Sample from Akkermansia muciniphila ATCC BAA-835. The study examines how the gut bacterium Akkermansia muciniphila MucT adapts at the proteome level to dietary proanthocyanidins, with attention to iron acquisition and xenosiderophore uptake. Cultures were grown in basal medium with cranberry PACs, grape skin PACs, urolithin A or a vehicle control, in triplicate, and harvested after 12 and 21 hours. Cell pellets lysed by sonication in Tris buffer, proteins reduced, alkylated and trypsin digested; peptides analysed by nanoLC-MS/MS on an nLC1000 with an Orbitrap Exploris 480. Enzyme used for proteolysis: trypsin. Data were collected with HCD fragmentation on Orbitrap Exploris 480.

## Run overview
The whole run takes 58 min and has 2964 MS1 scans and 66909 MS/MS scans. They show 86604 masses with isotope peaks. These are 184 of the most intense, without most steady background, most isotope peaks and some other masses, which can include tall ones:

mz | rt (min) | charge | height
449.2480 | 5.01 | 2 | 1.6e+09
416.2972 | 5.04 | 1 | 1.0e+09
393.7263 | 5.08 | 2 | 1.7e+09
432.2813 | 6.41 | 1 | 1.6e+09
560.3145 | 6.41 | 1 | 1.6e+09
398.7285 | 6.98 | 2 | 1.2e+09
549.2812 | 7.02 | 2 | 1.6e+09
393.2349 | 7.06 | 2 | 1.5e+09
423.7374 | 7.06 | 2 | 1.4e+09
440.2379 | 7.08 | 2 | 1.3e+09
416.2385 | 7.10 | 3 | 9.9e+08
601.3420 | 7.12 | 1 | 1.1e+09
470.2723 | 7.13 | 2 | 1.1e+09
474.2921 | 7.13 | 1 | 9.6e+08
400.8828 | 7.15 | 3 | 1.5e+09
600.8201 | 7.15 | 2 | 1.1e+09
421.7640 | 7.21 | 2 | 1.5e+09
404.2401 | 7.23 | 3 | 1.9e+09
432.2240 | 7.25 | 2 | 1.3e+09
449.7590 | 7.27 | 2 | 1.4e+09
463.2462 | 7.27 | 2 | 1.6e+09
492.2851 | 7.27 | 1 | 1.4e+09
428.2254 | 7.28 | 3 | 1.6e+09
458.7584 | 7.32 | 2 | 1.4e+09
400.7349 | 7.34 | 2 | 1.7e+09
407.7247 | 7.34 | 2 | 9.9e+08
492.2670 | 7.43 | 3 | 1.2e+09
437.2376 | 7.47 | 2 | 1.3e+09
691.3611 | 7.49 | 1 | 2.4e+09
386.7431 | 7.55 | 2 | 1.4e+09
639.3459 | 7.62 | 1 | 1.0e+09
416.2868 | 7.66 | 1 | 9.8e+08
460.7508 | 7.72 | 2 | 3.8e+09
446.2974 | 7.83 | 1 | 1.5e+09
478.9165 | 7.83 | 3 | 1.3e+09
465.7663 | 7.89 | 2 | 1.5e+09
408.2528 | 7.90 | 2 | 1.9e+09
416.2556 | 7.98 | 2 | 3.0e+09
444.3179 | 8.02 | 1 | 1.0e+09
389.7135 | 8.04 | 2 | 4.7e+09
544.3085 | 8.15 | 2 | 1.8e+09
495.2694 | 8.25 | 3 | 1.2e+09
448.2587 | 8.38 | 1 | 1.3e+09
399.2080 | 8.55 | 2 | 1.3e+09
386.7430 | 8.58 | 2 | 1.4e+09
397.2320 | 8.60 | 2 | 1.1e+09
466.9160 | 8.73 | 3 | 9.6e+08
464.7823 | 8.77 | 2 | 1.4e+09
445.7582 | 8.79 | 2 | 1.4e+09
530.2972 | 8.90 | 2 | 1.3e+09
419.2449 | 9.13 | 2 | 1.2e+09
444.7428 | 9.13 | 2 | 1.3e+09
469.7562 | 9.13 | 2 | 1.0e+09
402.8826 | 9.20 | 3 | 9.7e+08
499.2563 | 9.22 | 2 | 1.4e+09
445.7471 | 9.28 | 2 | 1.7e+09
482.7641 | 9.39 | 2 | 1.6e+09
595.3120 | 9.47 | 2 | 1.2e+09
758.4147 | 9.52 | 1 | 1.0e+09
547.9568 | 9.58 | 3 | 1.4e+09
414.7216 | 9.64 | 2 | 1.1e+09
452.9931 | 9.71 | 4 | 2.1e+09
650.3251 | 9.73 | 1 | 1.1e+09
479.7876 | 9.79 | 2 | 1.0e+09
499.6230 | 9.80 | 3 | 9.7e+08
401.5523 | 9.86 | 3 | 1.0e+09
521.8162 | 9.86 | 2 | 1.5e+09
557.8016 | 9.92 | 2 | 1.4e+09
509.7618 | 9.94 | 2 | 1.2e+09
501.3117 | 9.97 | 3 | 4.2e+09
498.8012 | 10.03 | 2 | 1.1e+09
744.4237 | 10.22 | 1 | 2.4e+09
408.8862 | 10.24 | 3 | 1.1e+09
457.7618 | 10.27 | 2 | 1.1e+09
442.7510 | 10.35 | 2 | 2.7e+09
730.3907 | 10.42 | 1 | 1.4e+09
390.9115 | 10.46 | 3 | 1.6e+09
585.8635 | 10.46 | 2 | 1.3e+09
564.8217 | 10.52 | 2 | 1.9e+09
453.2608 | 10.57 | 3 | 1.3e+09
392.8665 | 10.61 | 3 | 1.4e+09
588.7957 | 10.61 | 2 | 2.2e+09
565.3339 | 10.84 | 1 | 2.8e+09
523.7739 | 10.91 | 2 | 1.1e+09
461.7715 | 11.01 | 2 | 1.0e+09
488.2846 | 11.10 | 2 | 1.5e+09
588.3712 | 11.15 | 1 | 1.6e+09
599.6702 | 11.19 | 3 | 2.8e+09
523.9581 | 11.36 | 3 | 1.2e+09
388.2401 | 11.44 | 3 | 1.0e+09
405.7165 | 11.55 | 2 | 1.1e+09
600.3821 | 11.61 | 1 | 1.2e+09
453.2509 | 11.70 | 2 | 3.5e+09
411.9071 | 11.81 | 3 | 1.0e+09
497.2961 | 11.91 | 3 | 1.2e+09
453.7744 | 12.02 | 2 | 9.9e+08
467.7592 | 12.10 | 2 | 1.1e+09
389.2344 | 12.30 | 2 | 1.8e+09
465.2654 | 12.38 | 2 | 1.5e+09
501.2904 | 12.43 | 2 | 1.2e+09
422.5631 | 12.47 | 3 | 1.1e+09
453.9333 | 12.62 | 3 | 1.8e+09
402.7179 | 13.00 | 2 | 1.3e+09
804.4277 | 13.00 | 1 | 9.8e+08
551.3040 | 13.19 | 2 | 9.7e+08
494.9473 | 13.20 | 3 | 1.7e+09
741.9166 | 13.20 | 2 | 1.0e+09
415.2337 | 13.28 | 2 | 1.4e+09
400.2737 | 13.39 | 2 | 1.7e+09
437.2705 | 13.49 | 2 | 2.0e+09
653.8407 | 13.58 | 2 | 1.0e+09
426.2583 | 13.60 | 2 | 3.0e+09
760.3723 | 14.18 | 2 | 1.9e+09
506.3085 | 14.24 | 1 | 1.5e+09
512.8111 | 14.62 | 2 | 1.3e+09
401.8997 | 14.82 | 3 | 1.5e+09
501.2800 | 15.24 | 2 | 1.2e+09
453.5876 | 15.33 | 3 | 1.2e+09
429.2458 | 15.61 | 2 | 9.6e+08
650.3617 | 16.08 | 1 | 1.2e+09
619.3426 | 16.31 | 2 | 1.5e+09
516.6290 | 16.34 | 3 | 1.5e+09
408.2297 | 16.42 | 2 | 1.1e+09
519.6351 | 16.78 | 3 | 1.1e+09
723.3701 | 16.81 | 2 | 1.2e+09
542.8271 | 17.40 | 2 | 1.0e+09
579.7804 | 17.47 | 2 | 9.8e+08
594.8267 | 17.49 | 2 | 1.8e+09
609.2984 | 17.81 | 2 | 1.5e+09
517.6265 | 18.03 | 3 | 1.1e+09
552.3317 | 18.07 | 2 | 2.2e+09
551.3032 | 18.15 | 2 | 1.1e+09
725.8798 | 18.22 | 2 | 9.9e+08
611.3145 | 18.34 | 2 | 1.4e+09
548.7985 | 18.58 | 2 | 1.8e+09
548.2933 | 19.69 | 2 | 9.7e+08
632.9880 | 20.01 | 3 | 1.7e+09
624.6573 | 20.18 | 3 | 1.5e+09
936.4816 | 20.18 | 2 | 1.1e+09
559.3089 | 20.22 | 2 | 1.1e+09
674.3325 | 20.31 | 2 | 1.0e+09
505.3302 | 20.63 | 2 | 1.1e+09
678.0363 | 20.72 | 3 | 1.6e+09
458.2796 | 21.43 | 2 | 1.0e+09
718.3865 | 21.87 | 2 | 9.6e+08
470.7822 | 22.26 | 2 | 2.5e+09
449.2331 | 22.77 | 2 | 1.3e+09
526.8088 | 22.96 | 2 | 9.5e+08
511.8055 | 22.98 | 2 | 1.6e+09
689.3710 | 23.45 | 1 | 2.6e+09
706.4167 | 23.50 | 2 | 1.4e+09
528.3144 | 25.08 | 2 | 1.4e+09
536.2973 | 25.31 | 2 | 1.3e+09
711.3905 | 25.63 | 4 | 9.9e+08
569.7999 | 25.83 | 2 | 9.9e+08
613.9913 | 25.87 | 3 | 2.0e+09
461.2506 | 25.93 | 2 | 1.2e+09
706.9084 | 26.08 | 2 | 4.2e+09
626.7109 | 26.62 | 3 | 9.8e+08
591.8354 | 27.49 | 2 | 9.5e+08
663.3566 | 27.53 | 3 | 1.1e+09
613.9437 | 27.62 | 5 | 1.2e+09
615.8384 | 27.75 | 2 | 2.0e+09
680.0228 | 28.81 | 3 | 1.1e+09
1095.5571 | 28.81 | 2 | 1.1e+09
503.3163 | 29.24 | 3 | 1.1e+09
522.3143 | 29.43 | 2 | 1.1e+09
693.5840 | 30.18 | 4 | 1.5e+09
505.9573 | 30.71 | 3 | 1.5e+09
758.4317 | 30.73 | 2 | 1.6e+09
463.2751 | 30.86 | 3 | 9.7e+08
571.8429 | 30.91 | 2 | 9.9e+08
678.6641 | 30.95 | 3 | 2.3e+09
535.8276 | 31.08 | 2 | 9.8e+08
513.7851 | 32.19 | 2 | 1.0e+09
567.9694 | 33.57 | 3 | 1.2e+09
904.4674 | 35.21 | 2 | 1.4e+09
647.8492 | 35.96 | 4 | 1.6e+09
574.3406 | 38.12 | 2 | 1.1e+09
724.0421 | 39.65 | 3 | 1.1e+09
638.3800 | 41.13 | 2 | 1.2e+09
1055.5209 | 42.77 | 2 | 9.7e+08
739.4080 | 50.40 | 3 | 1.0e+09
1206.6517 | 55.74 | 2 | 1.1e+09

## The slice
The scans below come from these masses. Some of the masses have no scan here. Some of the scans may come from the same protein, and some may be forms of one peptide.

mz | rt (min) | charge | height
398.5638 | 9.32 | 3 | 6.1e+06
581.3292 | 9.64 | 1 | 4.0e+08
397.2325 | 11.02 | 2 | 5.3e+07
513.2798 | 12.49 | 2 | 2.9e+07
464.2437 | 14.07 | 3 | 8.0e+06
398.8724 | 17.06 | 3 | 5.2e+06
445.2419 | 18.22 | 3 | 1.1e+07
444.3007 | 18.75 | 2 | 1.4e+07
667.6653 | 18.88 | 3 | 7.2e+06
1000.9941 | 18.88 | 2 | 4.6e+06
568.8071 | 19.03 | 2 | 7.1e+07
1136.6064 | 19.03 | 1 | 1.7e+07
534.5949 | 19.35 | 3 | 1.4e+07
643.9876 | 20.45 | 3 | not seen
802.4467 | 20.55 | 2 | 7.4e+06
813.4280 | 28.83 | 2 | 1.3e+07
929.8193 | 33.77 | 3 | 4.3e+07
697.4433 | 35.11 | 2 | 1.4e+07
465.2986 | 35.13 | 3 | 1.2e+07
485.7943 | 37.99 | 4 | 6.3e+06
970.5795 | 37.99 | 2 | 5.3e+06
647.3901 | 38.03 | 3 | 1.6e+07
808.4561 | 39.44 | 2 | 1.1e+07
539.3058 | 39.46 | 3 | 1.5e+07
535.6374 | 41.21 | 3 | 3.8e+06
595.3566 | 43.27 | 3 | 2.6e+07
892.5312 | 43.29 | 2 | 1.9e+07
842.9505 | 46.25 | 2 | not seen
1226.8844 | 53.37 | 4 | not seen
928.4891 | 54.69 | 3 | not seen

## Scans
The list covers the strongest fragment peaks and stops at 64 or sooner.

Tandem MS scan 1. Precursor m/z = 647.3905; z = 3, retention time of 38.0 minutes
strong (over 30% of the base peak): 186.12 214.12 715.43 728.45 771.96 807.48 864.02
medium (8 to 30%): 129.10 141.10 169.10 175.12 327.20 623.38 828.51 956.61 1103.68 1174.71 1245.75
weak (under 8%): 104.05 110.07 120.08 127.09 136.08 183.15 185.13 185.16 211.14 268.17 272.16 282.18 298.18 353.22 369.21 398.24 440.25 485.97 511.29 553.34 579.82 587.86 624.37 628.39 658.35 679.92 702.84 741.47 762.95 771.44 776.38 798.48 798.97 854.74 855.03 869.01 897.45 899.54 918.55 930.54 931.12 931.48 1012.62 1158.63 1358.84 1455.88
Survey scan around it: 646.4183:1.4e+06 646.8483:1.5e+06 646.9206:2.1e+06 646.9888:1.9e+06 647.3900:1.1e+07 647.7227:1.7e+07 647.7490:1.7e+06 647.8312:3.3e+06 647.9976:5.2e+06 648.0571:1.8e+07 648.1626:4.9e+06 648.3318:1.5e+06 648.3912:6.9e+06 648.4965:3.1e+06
Sequences that fit: {"NVIASPLAAFKLPLMAKR": "confident, 99%"}
Explained peaks: 186.12: a2, 864.02: y16++, 807.48: y15++, 214.12: b2, 728.45: y13++, 771.96: y14++, 715.43: y6, 828.51: y7, 1103.68: y9, 1174.71: y10, 956.61: y8, 1245.75: y11, 327.20: b3, 175.12: y1, 623.38: y11++, 120.08: immonium F, 282.18: int(PLA), 369.21: int(IASP), 183.15: int(PL-CO), 353.22: int(PLAA), 211.14: int(PL), 855.03: y16-H2O++, 185.13: int(IA), 1358.84: y12, 798.48: y15-H2O++, 762.95: y14-H2O++, 1455.88: y13, 798.97: y15-NH3++, 272.16: int(IAS), 679.92: y12++, 628.39: int(PLAAFK), 298.18: int(SPL), 587.86: y10++, 104.05: immonium M, 398.24: b4

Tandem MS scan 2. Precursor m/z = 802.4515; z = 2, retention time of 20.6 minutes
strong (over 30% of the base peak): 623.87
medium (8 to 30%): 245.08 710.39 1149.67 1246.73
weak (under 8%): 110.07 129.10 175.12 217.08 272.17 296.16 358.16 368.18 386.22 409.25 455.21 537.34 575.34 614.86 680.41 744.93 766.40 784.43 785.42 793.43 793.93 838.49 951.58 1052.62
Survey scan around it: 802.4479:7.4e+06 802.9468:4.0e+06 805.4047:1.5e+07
Sequences that fit: {"DELPPTLKPQVNPR": "fairly confident, 90%"}
Explained peaks: 623.87: y11++, 710.39: y6, 1149.67: y10, 1246.73: y11, 245.08: b2, 537.34: int(PPTLK), 838.49: y7, 575.34: y10++, 680.41: y12++, 358.16: b3, 951.58: y8, 409.25: int(LPPT), 1052.62: y9, 793.93: p-NH3++, 614.86: y11-H2O++, 217.08: a2, 766.40: b7, 793.43: p-H2O++, 296.16: int(PPT), 175.12: y1, 272.17: y2, 455.21: b4, 744.93: y13++, 386.22: y3

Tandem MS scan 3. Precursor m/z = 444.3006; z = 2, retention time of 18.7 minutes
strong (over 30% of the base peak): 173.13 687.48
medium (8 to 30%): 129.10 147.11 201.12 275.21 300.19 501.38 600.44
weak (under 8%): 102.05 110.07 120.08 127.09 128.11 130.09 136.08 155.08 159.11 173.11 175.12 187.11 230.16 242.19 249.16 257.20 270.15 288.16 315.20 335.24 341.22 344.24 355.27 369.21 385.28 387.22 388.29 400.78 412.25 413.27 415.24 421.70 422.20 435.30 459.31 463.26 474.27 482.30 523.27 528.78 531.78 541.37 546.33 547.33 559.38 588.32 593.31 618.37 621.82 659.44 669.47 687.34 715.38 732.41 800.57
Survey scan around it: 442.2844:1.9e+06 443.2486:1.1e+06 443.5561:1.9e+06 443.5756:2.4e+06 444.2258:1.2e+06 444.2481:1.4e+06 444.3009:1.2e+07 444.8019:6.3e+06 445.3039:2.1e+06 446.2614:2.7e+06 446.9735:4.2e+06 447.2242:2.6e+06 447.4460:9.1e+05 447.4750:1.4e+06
Sequences that fit: {"SLSVLLKK": "confident, 99%"}
Explained peaks: 173.13: a2, 687.48: y6, 201.12: b2, 129.10: y1-H2O, 501.38: y4, 300.19: int(LSV), 600.44: y5, 275.21: y2, 147.11: y1, 388.29: y3, 413.27: int(LSVL), 242.19: int(LK), 400.78: y7++, 270.15: b3-H2O, 288.16: b3, 435.30: p-H2O++, 344.24: y6++, 130.09: y1-NH3, 369.21: b4-H2O, 187.11: int(SV), 159.11: int(SV-CO), 669.47: y6-H2O, 257.20: y2-H2O, 800.57: y7, 355.27: int(LLK), 482.30: b5-H2O, 387.22: b4, 335.24: y6-H2O++

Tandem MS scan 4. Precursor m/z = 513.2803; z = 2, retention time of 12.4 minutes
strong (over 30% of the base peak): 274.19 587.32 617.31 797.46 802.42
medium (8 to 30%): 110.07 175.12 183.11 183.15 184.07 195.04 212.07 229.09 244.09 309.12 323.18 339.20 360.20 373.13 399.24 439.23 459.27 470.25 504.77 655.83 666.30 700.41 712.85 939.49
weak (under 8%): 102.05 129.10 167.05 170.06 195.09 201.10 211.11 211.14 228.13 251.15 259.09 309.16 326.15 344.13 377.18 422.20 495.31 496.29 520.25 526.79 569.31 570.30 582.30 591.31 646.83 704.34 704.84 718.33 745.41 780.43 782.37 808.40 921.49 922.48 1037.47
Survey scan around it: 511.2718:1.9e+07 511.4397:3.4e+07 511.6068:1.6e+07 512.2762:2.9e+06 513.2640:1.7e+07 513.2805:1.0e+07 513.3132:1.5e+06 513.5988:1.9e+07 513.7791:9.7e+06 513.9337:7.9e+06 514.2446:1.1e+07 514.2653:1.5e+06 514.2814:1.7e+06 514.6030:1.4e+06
Sequences that fit: {"NNPIQVGQR": "confident, 99%"}
Explained peaks: 797.46: y7, 587.32: y5, 399.24: y7++, 459.27: y4, 700.41: y6, 360.20: y3, 212.07: b2-NH3, 183.15: int(PI-CO), 229.09: b2, 175.12: y1, 439.23: b4, 339.20: int(PIQ), 309.12: b3-NH3, 504.77: p-NH3++, 570.30: y5-NH3, 201.10: a2, 780.43: y7-NH3, 326.15: b3, 211.14: int(PI), 422.20: b4-NH3
Likely co-fragmented peptide: LNEEIHGKPMDVR, 3+, precursor 513.26. Ions: 228.13: b2, 274.19: y2, 520.25: y4, 617.31: y5, 745.41: y6, 802.42: y7, 939.49: y8

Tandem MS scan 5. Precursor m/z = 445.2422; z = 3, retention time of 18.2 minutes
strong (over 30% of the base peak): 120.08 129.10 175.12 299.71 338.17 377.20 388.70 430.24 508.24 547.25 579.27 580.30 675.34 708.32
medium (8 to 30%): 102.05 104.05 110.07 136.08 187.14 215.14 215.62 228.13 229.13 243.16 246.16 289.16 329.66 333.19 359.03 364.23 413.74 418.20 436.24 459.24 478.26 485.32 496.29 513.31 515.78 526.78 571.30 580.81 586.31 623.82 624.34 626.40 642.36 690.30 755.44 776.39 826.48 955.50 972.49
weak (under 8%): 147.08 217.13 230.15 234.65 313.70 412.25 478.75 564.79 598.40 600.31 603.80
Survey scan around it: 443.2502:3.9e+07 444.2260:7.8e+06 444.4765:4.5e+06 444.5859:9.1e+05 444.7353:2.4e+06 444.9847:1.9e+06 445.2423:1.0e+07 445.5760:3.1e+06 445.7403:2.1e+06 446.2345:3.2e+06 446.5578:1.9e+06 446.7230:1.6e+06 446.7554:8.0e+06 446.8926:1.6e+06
Sequences that fit: {"KREVLEAMMAR": "confident, 99%"}
Explained peaks: 579.27: y5, 508.24: y4, 377.20: y3, 708.32: y6, 175.12: y1, 580.30: b10++, 246.16: y2, 755.44: b6, 104.05: immonium M, 690.30: y6-H2O, 513.31: b4, 626.40: b5, 102.05: immonium E, 826.48: b7, 496.29: b4-NH3, 485.32: a4, 413.74: b7++, 571.30: b10-H2O++, 229.13: y2-NH3, 598.40: a5, 313.70: b5++

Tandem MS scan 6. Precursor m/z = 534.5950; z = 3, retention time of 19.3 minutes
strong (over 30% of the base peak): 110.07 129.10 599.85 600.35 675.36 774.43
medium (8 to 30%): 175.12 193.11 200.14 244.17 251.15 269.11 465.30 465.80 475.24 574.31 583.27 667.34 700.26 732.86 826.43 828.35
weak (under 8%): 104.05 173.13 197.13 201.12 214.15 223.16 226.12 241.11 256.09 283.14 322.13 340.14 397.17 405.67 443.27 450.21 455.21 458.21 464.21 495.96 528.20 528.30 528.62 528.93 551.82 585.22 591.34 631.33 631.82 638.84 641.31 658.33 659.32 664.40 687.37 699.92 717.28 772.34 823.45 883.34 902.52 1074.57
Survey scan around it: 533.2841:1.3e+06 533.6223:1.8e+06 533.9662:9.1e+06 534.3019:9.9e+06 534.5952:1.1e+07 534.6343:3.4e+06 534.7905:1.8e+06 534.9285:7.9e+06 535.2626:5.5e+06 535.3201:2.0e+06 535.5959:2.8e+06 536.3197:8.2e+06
Sequences that fit: {"HMAGMGDKVTVWNR": "confident, 99%"}
Explained peaks: 675.36: y5, 110.07: immonium H, 774.43: y6, 700.26: b7, 269.11: b2, 574.31: y4, 475.24: y3, 667.34: y12++, 175.12: y1, 732.86: y13++, 828.35: b8, 464.21: b9++, 585.22: b6, 528.20: b5, 455.21: b9-H2O++, 631.82: y11++, 241.11: a2, 322.13: b3-H2O, 658.33: y5-NH3, 397.17: b4, 173.13: int(VT-CO), 104.05: immonium M, 1074.57: y9, 458.21: y3-NH3, 902.52: y7, 405.67: b8-H2O++, 201.12: int(VT), 340.14: b3

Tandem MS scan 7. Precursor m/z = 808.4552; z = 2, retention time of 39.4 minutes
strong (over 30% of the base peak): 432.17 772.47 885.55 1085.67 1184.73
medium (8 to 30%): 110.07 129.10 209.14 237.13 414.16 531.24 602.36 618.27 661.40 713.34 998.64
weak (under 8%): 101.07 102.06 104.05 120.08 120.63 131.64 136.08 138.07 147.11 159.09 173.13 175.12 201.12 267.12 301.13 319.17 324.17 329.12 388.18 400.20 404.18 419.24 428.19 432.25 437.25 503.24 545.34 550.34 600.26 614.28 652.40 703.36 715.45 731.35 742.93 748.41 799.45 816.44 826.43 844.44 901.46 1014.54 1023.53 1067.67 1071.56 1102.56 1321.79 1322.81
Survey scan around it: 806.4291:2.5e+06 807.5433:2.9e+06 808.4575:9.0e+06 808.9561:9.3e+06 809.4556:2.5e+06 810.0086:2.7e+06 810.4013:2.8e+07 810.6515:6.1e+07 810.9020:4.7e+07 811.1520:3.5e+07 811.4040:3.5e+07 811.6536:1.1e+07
Sequences that fit: {"MYHVSILGLGLIGSR": "confident, 99%"}
Explained peaks: 1085.67: y11, 432.17: b3, 1184.73: y12, 772.47: y8, 885.55: y9, 110.07: immonium H, 661.40: y13++, 531.24: b4, 998.64: y10, 237.13: int(HV), 713.34: b6-H2O, 602.36: y6, 209.14: int(HV-CO), 618.27: b5, 414.16: b3-H2O, 600.26: b5-H2O, 731.35: b6, 503.24: a4, 1321.79: y13, 715.45: y7, 267.12: a2, 844.44: b7, 319.17: y3, 136.08: immonium Y, 175.12: y1, 301.13: int(YH), 799.45: p-H2O++, 432.25: y4, 400.20: int(YHV), 324.17: int(HVS), 703.36: a6, 742.93: y14++, 652.40: y13-H2O++, 901.46: b8, 1067.67: y11-H2O, 1014.54: b9, 545.34: y5, 104.05: immonium M, 1071.56: b10, 437.25: int(HVSI), 201.12: int(SI), 173.13: int(SI-CO), 826.43: b7-H2O, 404.18: a3

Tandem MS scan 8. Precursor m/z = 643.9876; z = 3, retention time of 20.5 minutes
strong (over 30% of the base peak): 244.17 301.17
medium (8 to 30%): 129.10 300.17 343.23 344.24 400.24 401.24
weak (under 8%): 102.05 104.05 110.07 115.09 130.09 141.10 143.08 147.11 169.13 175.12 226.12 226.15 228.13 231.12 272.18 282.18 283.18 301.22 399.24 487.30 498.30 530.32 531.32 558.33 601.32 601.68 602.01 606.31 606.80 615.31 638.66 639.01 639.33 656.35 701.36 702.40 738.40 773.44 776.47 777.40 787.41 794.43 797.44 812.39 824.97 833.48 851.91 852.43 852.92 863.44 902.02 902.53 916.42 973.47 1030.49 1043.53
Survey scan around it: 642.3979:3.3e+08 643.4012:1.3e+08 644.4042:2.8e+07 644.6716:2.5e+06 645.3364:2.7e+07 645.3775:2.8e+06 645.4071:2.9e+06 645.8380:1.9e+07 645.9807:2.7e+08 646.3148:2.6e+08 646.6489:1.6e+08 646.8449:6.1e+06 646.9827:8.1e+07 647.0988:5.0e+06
Sequences that fit: {"VQDVSTHGTGCSLSAAVAAR": "fairly confident, 90%"}
Explained peaks: 300.17: y3-NH3, 399.24: y4-NH3, 851.91: y18++, 110.07: immonium H, 228.13: b2, 175.12: y1, 487.30: y5, 558.33: y6

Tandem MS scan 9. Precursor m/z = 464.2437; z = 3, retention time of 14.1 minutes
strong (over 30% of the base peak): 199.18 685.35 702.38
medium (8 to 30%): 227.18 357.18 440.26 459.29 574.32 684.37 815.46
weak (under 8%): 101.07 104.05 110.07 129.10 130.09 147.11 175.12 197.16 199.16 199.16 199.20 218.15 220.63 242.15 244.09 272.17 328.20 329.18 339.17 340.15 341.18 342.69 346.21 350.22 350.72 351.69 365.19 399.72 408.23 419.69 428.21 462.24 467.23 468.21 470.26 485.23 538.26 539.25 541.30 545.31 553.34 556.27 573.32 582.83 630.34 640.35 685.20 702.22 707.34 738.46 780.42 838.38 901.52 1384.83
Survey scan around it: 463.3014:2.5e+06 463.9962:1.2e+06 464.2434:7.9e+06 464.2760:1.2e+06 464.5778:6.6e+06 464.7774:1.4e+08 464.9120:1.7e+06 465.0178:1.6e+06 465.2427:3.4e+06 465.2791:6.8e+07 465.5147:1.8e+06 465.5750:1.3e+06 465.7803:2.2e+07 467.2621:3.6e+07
Sequences that fit: {"MDDKYGKLPAPR": "fairly confident, 90%"}
Explained peaks: 440.26: y4, 220.63: y4++, 467.23: b8-H2O++, 104.05: immonium M, 630.34: y11++, 738.46: y7, 838.38: b7, 175.12: y1, 901.52: y8, 272.17: y2, 553.34: y5, 419.69: b7++
Likely co-fragmented peptide: IIQDLQAK, 2+, precursor 464.78. Ions: 147.11: y1, 218.15: y2, 227.18: b2, 346.21: y3, 459.29: y4, 470.26: b4, 574.32: y5, 702.38: y6, 815.46: y7

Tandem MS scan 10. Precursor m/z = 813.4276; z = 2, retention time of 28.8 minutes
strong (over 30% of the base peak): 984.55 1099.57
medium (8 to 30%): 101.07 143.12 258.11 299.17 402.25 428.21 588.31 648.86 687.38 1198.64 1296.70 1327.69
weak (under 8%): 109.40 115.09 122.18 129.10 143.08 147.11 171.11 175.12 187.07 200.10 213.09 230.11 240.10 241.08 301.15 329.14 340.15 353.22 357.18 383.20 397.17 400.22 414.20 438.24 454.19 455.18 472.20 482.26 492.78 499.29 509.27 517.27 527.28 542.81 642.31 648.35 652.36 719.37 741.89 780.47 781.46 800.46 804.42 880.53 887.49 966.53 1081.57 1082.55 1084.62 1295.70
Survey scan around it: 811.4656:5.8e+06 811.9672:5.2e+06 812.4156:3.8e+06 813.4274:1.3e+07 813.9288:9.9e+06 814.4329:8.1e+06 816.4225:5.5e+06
Sequences that fit: {"GIQEVDPSLVADQVR": "confident, 99%"}
Explained peaks: 984.55: y9, 1099.57: y10, 428.21: b4, 1198.64: y11, 258.11: int(QE), 299.17: b3, 1327.69: y12, 101.07: immonium Q, 588.31: y5, 143.12: a2, 687.38: y6, 402.25: y3, 719.37: y13-H2O++, 171.11: b2, 527.28: b5, 887.49: y8, 472.20: int(QEVD), 357.18: int(QEV), 499.29: a5, 187.07: int(AD), 175.12: y1, 800.46: y7, 492.78: y9++, 517.27: y4, 804.42: p-H2O++, 400.22: a4, 230.11: int(QE-CO), 642.31: b6, 240.10: int(QE-H2O), 1081.57: y10-H2O, 509.27: b5-H2O, 414.20: int(VADQ), 966.53: y9-H2O, 1082.55: y10-NH3, 213.09: int(DP)

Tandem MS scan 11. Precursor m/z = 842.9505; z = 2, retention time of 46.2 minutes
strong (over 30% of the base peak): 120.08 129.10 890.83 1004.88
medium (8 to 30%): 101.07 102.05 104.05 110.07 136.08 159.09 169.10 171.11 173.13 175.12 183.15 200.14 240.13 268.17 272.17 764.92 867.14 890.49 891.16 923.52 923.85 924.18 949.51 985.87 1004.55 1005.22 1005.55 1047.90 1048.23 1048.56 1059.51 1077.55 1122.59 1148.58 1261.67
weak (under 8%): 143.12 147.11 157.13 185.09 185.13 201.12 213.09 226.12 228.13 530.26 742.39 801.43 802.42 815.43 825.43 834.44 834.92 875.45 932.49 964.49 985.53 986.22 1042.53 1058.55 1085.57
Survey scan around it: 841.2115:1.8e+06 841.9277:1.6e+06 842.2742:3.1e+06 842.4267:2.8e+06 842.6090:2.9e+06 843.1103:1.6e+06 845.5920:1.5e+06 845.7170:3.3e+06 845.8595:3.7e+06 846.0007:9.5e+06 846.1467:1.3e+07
Sequences that fit: unknown

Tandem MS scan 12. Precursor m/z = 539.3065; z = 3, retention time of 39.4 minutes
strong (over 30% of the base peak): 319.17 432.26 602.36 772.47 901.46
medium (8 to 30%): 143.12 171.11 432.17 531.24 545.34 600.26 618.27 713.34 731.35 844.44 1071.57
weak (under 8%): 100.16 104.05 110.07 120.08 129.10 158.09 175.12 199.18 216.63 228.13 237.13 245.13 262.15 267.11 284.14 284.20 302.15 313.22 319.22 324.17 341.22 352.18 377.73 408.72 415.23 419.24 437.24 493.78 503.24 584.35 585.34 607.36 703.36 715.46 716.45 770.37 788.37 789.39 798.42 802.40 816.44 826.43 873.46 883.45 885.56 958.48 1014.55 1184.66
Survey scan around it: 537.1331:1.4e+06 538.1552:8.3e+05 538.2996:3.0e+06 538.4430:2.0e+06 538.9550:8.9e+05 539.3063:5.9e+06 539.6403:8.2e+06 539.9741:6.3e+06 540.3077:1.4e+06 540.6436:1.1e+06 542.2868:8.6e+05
The same neutral mass as scan 7, at another charge and at about the same time. The peaks in common include scan 7's b10, y1, y3, y4, y5, y6, y8 and y9.
Sequences that fit: {"MYHVSILGLGLIGSR": "confident, 99%"}
Explained peaks: 602.36: y6, 432.26: y4, 319.17: y3, 901.46: b8, 772.47: y8, 618.27: b5, 545.34: y5, 1071.57: b10, 713.34: b6-H2O, 432.17: b3, 143.12: int(LG-CO), 531.24: b4, 731.35: b6, 844.44: b7, 600.26: b5-H2O, 171.11: int(LG), 175.12: y1, 703.36: a6, 883.45: b8-H2O, 302.15: y3-NH3, 216.63: y4++, 262.15: y2, 110.07: immonium H, 415.23: y4-NH3, 1014.55: b9, 104.05: immonium M, 341.22: int(LGLG), 1184.66: b11, 228.13: int(GLG), 237.13: int(HV), 284.20: int(ILG), 873.46: a8, 158.09: y1-NH3, 245.13: y2-NH3, 585.34: y6-NH3, 503.24: a4, 885.56: y9, 377.73: y8-H2O++, 584.35: y6-H2O, 324.17: int(HVS), 267.11: a2, 826.43: b7-H2O

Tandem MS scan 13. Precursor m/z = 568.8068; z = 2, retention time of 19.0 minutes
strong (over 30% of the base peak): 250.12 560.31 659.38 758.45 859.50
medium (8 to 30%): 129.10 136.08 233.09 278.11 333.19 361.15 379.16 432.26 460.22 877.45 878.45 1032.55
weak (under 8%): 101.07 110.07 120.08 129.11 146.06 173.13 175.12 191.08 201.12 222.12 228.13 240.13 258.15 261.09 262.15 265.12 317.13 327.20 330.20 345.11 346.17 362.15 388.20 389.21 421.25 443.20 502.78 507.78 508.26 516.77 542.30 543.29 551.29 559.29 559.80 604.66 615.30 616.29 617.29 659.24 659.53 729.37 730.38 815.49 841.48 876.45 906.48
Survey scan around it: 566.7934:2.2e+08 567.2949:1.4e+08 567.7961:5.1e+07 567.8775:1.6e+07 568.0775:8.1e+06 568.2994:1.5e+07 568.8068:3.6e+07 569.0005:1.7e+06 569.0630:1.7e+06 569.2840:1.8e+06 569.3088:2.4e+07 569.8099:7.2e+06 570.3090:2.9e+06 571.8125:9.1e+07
Sequences that fit: {"NYTVVQVASR": "confident, 99%"}
Explained peaks: 859.50: y8, 659.38: y6, 250.12: a2, 758.45: y7, 560.31: y5, 361.15: b3-H2O, 278.11: b2, 136.08: immonium Y, 379.16: b3, 432.26: y4, 333.19: y3, 460.22: b4-H2O, 175.12: y1, 559.80: p-H2O++, 240.13: int(VAS-H2O), 261.09: b2-NH3, 559.29: b5-H2O, 262.15: y2, 201.12: int(TV), 543.29: y5-NH3, 173.13: int(TV-CO), 421.25: y8-H2O++, 101.07: immonium Q, 542.30: y5-H2O, 502.78: y9-H2O++, 265.12: int(YT), 327.20: int(VVQ), 228.13: int(VQ), 258.15: int(VAS), 330.20: y6++, 129.11: immonium R

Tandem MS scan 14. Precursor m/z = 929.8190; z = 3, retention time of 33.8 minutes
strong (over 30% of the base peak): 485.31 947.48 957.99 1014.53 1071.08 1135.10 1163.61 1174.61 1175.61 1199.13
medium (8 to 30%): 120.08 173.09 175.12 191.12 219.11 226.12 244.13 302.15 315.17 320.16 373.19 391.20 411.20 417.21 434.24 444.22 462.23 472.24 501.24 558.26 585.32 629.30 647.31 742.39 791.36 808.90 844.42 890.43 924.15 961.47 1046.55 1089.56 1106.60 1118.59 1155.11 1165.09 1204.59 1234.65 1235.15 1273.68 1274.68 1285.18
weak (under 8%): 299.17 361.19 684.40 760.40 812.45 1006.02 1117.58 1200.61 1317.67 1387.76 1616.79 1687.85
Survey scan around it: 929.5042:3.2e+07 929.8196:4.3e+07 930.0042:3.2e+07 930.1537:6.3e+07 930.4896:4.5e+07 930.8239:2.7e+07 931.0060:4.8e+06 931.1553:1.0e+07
Sequences that fit: {"FATAAGGAILGGIAGNQIDKAVNNTTGER": "confident, 99%"}
Explained peaks: 1163.61: b25++, 957.99: y19++, 1014.53: y20++, 1199.13: y25++, 1071.08: y21++, 1135.10: y23++, 373.19: b4-H2O, 1235.15: y26++ M+1, 219.11: b2, 120.08: immonium F, 320.16: b3, 844.42: y16++, 302.15: b3-H2O, 1089.56: y10, 1106.60: y22++, 961.47: y9, 1204.59: y11, 791.36: y7, 191.12: a2, 444.22: b5-H2O, 1234.65: y26++, 890.43: y8, 462.23: b5, 629.30: b8-H2O, 808.90: y15++, 391.20: b4, 647.31: b8, 1285.18: y27++, 742.39: b9-H2O, 173.09: int(AT), 501.24: b6-H2O, 315.17: int(DKA), 558.26: b7-H2O, 175.12: y1, 244.13: int(DK), 1155.11: b25-NH3++, 434.24: a5, 1317.67: y12, 760.40: b9, 1006.02: y20-NH3++, 299.17: int(GGAI), 1687.85: y16, 1616.79: y15, 361.19: y3
Likely co-fragmented peptide: AASLELVGAVPDSYPLQK, 2+, precursor 929.50. Ions: 472.24: b5, 485.31: y4, 585.32: b6, 684.40: b7, 812.45: b9, 947.48: y8, 1046.55: y9, 1174.61: y11, 1273.68: y12

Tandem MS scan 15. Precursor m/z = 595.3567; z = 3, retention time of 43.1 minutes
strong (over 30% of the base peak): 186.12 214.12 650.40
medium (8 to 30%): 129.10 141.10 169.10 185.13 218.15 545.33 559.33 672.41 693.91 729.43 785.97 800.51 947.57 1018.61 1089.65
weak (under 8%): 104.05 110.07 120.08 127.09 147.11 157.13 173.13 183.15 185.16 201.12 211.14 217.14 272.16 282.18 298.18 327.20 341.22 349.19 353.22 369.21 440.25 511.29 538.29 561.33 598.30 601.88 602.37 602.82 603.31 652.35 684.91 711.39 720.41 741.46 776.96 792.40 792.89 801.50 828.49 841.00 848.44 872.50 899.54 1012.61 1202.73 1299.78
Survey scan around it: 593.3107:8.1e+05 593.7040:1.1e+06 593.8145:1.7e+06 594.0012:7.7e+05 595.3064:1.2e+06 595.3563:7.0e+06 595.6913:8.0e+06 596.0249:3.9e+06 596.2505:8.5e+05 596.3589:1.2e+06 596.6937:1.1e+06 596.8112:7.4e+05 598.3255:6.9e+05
Relative to scan 1, this peptide measures about 156.10 Da lighter. Shared peaks include that scan's b2 and b3. Shifted by that mass: that scan's y6 to 559.33 (y5 here), y7 to 672.41 (y6 here), y8 to 800.51 (y7 here), y9 to 947.57 (y8 here), y10 to 1018.61 (y9 here).
Sequences that fit: {"NVIASPLAAFKLPLMAK": "confident, 99%"}
Explained peaks: 186.12: a2, 650.40: y12++, 214.12: b2, 729.43: y14++, 693.91: y13++, 785.97: y15++, 559.33: y5, 1018.61: y9, 1089.65: y10, 947.57: y8, 672.41: y6, 800.51: y7, 129.10: y1-H2O, 185.13: int(IA), 218.15: y2, 545.33: y10++, 369.21: int(IASP), 183.15: int(PL-CO), 211.14: int(PL), 147.11: y1, 282.18: int(PLA), 327.20: b3, 1299.78: y12, 349.19: y3, 353.22: int(PLAA), 1202.73: y11, 272.16: int(IAS), 298.18: int(SPL), 104.05: immonium M, 157.13: int(IA-CO), 684.91: y13-H2O++, 120.08: immonium F, 201.12: y2-NH3, 776.96: y15-H2O++

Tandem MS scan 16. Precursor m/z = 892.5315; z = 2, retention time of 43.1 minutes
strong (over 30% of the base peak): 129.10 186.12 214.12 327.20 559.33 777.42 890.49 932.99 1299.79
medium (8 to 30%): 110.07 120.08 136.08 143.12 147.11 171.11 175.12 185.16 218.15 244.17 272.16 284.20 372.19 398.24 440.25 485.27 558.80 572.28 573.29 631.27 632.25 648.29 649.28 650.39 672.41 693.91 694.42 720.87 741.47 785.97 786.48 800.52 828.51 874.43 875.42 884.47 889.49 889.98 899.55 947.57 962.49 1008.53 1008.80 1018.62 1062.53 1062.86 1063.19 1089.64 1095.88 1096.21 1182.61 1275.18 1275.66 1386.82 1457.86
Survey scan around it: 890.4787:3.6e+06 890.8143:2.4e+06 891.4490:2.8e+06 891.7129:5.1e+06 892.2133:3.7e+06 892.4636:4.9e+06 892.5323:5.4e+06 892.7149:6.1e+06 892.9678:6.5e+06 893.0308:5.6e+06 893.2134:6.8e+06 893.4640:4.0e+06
The same neutral mass as scan 15, in a different charge state and at about the same time. The peaks in common include scan 15's y6, y8, y9, y10, y12, y12++, y13++ and y15++.
Sequences that fit: {"NVIASPLAAFKLPLMAK": "confident, 99%"}
Explained peaks: 214.12: b2, 186.12: a2, 1299.79: y12, 327.20: b3, 559.33: y5, 129.10: y1-H2O, 398.24: b4, 1457.86: y14, 1386.82: y13, 284.20: int(VIA), 650.39: y12++, 1018.62: y9, 786.48: y15++ M+1, 672.41: y6, 1089.64: y10, 694.42: y13++ M+1, 947.57: y8, 693.91: y13++, 120.08: immonium F, 485.27: b5, 785.97: y15++, 218.15: y2, 147.11: y1

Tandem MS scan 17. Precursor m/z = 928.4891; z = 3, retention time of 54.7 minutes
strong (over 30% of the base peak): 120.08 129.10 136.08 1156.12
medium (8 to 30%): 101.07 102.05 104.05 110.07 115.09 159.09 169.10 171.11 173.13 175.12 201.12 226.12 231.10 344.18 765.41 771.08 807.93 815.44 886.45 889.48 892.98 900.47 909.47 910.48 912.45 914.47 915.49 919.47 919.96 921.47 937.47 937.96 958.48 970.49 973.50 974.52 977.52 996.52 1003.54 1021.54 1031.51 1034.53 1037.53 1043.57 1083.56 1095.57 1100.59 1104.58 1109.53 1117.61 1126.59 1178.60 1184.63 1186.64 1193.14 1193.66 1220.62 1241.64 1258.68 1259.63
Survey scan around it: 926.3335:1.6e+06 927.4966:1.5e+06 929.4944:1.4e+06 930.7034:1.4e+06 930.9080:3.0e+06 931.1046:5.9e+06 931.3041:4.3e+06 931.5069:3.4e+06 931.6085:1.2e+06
Sequences that fit: unassigned

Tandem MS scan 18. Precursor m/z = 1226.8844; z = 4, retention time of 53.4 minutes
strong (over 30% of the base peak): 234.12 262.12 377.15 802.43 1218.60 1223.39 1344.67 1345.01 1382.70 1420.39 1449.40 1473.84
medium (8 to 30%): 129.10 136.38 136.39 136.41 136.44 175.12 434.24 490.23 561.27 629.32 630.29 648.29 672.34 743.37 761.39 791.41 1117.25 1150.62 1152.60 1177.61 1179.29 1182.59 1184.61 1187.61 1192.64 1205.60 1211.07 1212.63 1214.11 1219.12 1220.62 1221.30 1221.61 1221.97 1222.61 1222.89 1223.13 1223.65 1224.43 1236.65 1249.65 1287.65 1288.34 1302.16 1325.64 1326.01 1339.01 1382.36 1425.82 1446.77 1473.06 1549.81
Sequences that fit: not identified

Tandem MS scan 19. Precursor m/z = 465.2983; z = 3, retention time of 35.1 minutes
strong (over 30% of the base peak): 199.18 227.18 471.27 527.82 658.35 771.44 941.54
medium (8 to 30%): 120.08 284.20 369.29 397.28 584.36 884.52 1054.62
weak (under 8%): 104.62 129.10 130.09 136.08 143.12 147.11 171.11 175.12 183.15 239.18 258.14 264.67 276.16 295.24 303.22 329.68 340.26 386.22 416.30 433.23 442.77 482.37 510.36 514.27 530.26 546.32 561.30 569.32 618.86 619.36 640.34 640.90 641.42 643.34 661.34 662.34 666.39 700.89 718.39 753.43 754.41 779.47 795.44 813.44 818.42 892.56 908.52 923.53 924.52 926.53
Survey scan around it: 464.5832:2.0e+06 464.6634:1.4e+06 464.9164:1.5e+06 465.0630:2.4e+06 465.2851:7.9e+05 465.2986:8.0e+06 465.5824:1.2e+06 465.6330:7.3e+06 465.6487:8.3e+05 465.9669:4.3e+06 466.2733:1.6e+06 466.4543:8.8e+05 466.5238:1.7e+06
Sequences that fit: {"ILLLGILPREEK": "confident, 99%"}
Explained peaks: 199.18: a2, 941.54: y8, 658.35: y5, 227.18: b2, 771.44: y6, 527.82: y9++, 471.27: y8++, 584.36: y10++, 1054.62: y9, 284.20: int(LLG), 397.28: int(LLLG), 884.52: y7, 640.90: y11++, 386.22: y6++, 143.12: int(LG-CO), 129.10: y1-H2O, 171.11: int(LG), 340.26: b3, 276.16: y2, 147.11: y1, 640.34: y5-H2O, 442.77: y7++, 924.52: y8-NH3, 258.14: y2-H2O, 130.09: y1-NH3, 510.36: b5, 754.41: y6-NH3, 482.37: a5, 561.30: y4, 753.43: y6-H2O, 329.68: y5++, 923.53: y8-H2O

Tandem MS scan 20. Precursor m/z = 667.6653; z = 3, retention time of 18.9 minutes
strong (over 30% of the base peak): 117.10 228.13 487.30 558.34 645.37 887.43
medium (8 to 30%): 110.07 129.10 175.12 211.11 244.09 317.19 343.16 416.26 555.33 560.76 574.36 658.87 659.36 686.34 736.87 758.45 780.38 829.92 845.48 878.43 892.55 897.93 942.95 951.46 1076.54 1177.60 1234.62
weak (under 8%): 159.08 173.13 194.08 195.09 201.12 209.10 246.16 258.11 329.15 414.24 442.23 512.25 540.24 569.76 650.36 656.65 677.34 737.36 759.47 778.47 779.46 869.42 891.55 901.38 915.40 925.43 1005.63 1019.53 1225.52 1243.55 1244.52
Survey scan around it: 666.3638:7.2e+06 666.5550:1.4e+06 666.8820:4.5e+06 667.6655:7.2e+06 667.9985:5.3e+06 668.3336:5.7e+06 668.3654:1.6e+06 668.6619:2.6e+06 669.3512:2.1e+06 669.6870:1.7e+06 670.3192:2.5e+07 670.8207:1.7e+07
Against scan 8, the neutral mass is about 71.03 Da heavier. Recurring here: that scan's b2, y1, y5 and y6. Moved by the same mass, divided by the ion's charge: that scan's y18++ to 887.43.
Sequences that fit: {"VQDVSTHGTGC[+71.0371]SLSAAVAAR": "fairly confident, 90%"}
Explained peaks: 645.37: y7, 887.43: y18++, 487.30: y5, 228.13: b2, 558.34: y6, 1234.62: y13, 942.95: y19-NH3++, 343.16: b3, 686.34: y14++, 416.26: y4, 845.48: y9, 780.38: y16++, 758.45: y8, 110.07: immonium H, 829.92: y17++, 211.11: b2-NH3, 175.12: y1, 1076.54: y11, 317.19: y3, 878.43: b18++, 1177.60: y12, 951.46: y19++, 244.09: int(QD), 736.87: y15++, 442.23: b4, 1243.55: b12, 414.24: a4, 1019.53: y10, 173.13: int(SL-CO), 246.16: y2, 1225.52: b12-H2O, 677.34: y14-H2O++, 201.12: int(SL), 195.09: int(HG), 159.08: int(GT)

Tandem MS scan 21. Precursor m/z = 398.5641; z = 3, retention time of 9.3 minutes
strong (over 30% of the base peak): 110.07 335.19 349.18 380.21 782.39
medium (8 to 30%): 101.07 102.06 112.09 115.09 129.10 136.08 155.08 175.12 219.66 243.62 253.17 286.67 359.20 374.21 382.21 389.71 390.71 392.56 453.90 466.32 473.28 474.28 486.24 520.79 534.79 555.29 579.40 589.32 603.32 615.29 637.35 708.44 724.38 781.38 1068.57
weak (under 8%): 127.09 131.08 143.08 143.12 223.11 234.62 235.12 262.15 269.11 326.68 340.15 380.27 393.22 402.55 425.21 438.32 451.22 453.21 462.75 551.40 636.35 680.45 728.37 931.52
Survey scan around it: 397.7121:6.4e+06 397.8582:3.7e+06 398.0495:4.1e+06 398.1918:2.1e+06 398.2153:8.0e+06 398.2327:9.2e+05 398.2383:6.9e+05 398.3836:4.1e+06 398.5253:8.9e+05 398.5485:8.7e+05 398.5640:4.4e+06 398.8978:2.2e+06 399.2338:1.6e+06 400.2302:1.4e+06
Sequences that fit: {"IRPVLEHSSR": "confident, 99%"}
Explained peaks: 110.07: immonium H, 349.18: y3, 708.44: b6, 486.24: y4, 466.32: b4, 175.12: y1, 243.62: y4++, 392.56: p-H2O+++, 579.40: b5, 615.29: y5, 112.09: immonium R-NH3, 253.17: b2-NH3, 102.06: immonium E, 680.45: a6, 127.09: b2-NH3++, 728.37: y6, 262.15: y2, 462.75: y8++, 551.40: a5, 438.32: a4, 234.62: y4-H2O++

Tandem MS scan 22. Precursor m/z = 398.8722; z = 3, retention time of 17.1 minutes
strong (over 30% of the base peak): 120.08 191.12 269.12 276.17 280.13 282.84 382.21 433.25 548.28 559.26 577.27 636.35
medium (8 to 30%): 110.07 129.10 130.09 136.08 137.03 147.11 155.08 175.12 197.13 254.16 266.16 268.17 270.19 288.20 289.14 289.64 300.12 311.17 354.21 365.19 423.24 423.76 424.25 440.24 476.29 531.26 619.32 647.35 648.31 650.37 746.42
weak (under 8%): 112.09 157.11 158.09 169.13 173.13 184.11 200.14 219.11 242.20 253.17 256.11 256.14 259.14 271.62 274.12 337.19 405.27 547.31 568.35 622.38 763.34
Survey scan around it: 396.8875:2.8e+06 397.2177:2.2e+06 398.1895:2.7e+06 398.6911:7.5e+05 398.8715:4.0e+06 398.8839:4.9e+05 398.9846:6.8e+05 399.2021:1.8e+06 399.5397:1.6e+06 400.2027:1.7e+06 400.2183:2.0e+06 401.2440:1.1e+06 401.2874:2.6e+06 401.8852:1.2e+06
Sequences that fit: no confident match

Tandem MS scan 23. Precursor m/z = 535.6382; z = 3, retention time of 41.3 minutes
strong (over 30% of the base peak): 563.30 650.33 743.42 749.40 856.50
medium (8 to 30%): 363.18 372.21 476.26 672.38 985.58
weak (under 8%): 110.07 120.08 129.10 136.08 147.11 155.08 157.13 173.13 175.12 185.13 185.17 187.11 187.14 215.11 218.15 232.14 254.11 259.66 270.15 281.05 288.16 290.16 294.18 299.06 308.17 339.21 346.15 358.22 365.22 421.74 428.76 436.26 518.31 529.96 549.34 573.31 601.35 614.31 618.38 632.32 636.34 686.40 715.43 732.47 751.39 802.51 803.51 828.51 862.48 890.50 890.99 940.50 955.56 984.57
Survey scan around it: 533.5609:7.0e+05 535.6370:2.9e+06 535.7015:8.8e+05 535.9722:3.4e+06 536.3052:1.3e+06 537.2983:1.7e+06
Sequences that fit: {"GIHPPVAALVSSIMGR": "confident, 99%"}
Explained peaks: 650.33: y6, 743.42: b8, 856.50: b9, 749.40: y7, 563.30: y5, 672.38: b7, 363.18: y3, 476.26: y4, 372.21: b8++, 436.26: int(PPVAA), 549.34: int(PPVAAL), 110.07: immonium H, 175.12: y1, 308.17: b3, 346.15: y3-NH3, 601.35: b6, 232.14: y2, 632.32: y6-H2O, 715.43: a8, 828.51: a9, 862.48: y8, 428.76: b9++, 270.15: int(SSI-H2O), 365.22: int(PPVA), 157.13: int(AL-CO), 294.18: int(PPV), 187.11: int(VS), 185.13: int(AL), 290.16: b3-H2O, 339.21: int(PVAA), 215.11: y2-NH3, 288.16: int(SSI), 529.96: p-NH3+++

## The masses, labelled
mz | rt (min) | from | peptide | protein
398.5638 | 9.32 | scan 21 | IRPVLEHSSR | 6-phosphogluconate dehydrogenase NAD-binding (B2UNP1)
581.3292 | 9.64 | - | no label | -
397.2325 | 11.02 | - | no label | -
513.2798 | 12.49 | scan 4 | NNPIQVGQR | 17 kDa surface antigen (B2URP9)
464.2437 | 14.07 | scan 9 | MDDKYGKLPAPR | Lipolytic protein G-D-S-L family (B2ULH8)
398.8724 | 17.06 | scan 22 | no label | -
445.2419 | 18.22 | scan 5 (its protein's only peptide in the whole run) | KREVLEAMMAR | Carbamoyltransferase (B2UKV0) (rests on one peptide)
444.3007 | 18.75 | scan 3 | SLSVLLKK | Lipolytic protein G-D-S-L family (B2ULH8)
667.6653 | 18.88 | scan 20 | VQDVSTHGTGC[+71.0371]SLSAAVAAR | hydroxymethylpyrimidine kinase (B2UMB7)
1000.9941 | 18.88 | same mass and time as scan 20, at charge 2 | VQDVSTHGTGC[+71.0371]SLSAAVAAR | hydroxymethylpyrimidine kinase (B2UMB7)
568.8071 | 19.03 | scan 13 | NYTVVQVASR | 17 kDa surface antigen (B2URP9)
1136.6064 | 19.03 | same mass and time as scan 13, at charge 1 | NYTVVQVASR | 17 kDa surface antigen (B2URP9)
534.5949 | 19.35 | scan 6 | HMAGMGDKVTVWNR | 6-phosphogluconate dehydrogenase NAD-binding (B2UNP1)
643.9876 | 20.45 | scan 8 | VQDVSTHGTGCSLSAAVAAR | hydroxymethylpyrimidine kinase (B2UMB7)
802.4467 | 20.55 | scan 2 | DELPPTLKPQVNPR | Lipolytic protein G-D-S-L family (B2ULH8)
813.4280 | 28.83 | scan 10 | GIQEVDPSLVADQVR | hydroxymethylpyrimidine kinase (B2UMB7)
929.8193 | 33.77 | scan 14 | FATAAGGAILGGIAGNQIDKAVNNTTGER | 17 kDa surface antigen (B2URP9)
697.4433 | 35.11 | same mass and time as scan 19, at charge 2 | ILLLGILPREEK | Lipolytic protein G-D-S-L family (B2ULH8)
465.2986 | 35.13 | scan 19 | ILLLGILPREEK | Lipolytic protein G-D-S-L family (B2ULH8)
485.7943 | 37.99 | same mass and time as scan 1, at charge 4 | NVIASPLAAFKLPLMAKR | 6-phosphogluconate dehydrogenase NAD-binding (B2UNP1)
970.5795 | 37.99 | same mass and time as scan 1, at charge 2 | NVIASPLAAFKLPLMAKR | 6-phosphogluconate dehydrogenase NAD-binding (B2UNP1)
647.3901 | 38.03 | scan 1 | NVIASPLAAFKLPLMAKR | 6-phosphogluconate dehydrogenase NAD-binding (B2UNP1)
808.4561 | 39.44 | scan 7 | MYHVSILGLGLIGSR | 6-phosphogluconate dehydrogenase NAD-binding (B2UNP1)
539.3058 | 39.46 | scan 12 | MYHVSILGLGLIGSR | 6-phosphogluconate dehydrogenase NAD-binding (B2UNP1)
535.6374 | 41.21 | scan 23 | GIHPPVAALVSSIMGR | 6-phosphogluconate dehydrogenase NAD-binding (B2UNP1)
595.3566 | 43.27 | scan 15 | NVIASPLAAFKLPLMAK | 6-phosphogluconate dehydrogenase NAD-binding (B2UNP1)
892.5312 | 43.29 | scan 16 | NVIASPLAAFKLPLMAK | 6-phosphogluconate dehydrogenase NAD-binding (B2UNP1)
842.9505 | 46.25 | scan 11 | no label | -
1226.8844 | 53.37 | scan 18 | no label | -
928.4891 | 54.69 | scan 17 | no label | -

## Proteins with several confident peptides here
- Scans 1, 6, 7, 12, 15, 16, 21 and 23: 6 peptides of 6-phosphogluconate dehydrogenase NAD-binding (Amuc_1944, B2UNP1). These scans cover residues 12-26, 30-43, 149-158, 211-228 and 254-269 of its 288 residues.
- Scans 2, 3, 9 and 19: 4 peptides of Lipolytic protein G-D-S-L family (Amuc_1544, B2ULH8). These scans cover residues 26-39, 169-180 and 241-260 of its 260 residues.
- Scans 4, 13 and 14: 3 peptides of 17 kDa surface antigen (Amuc_1310, B2URP9). These scans cover residues 84-112 and 126-144 of its 159 residues.
- Scans 8, 10 and 20: 2 peptides of hydroxymethylpyrimidine kinase (Amuc_0223, B2UMB7). These scans cover residues 46-60 and 198-217 of its 257 residues.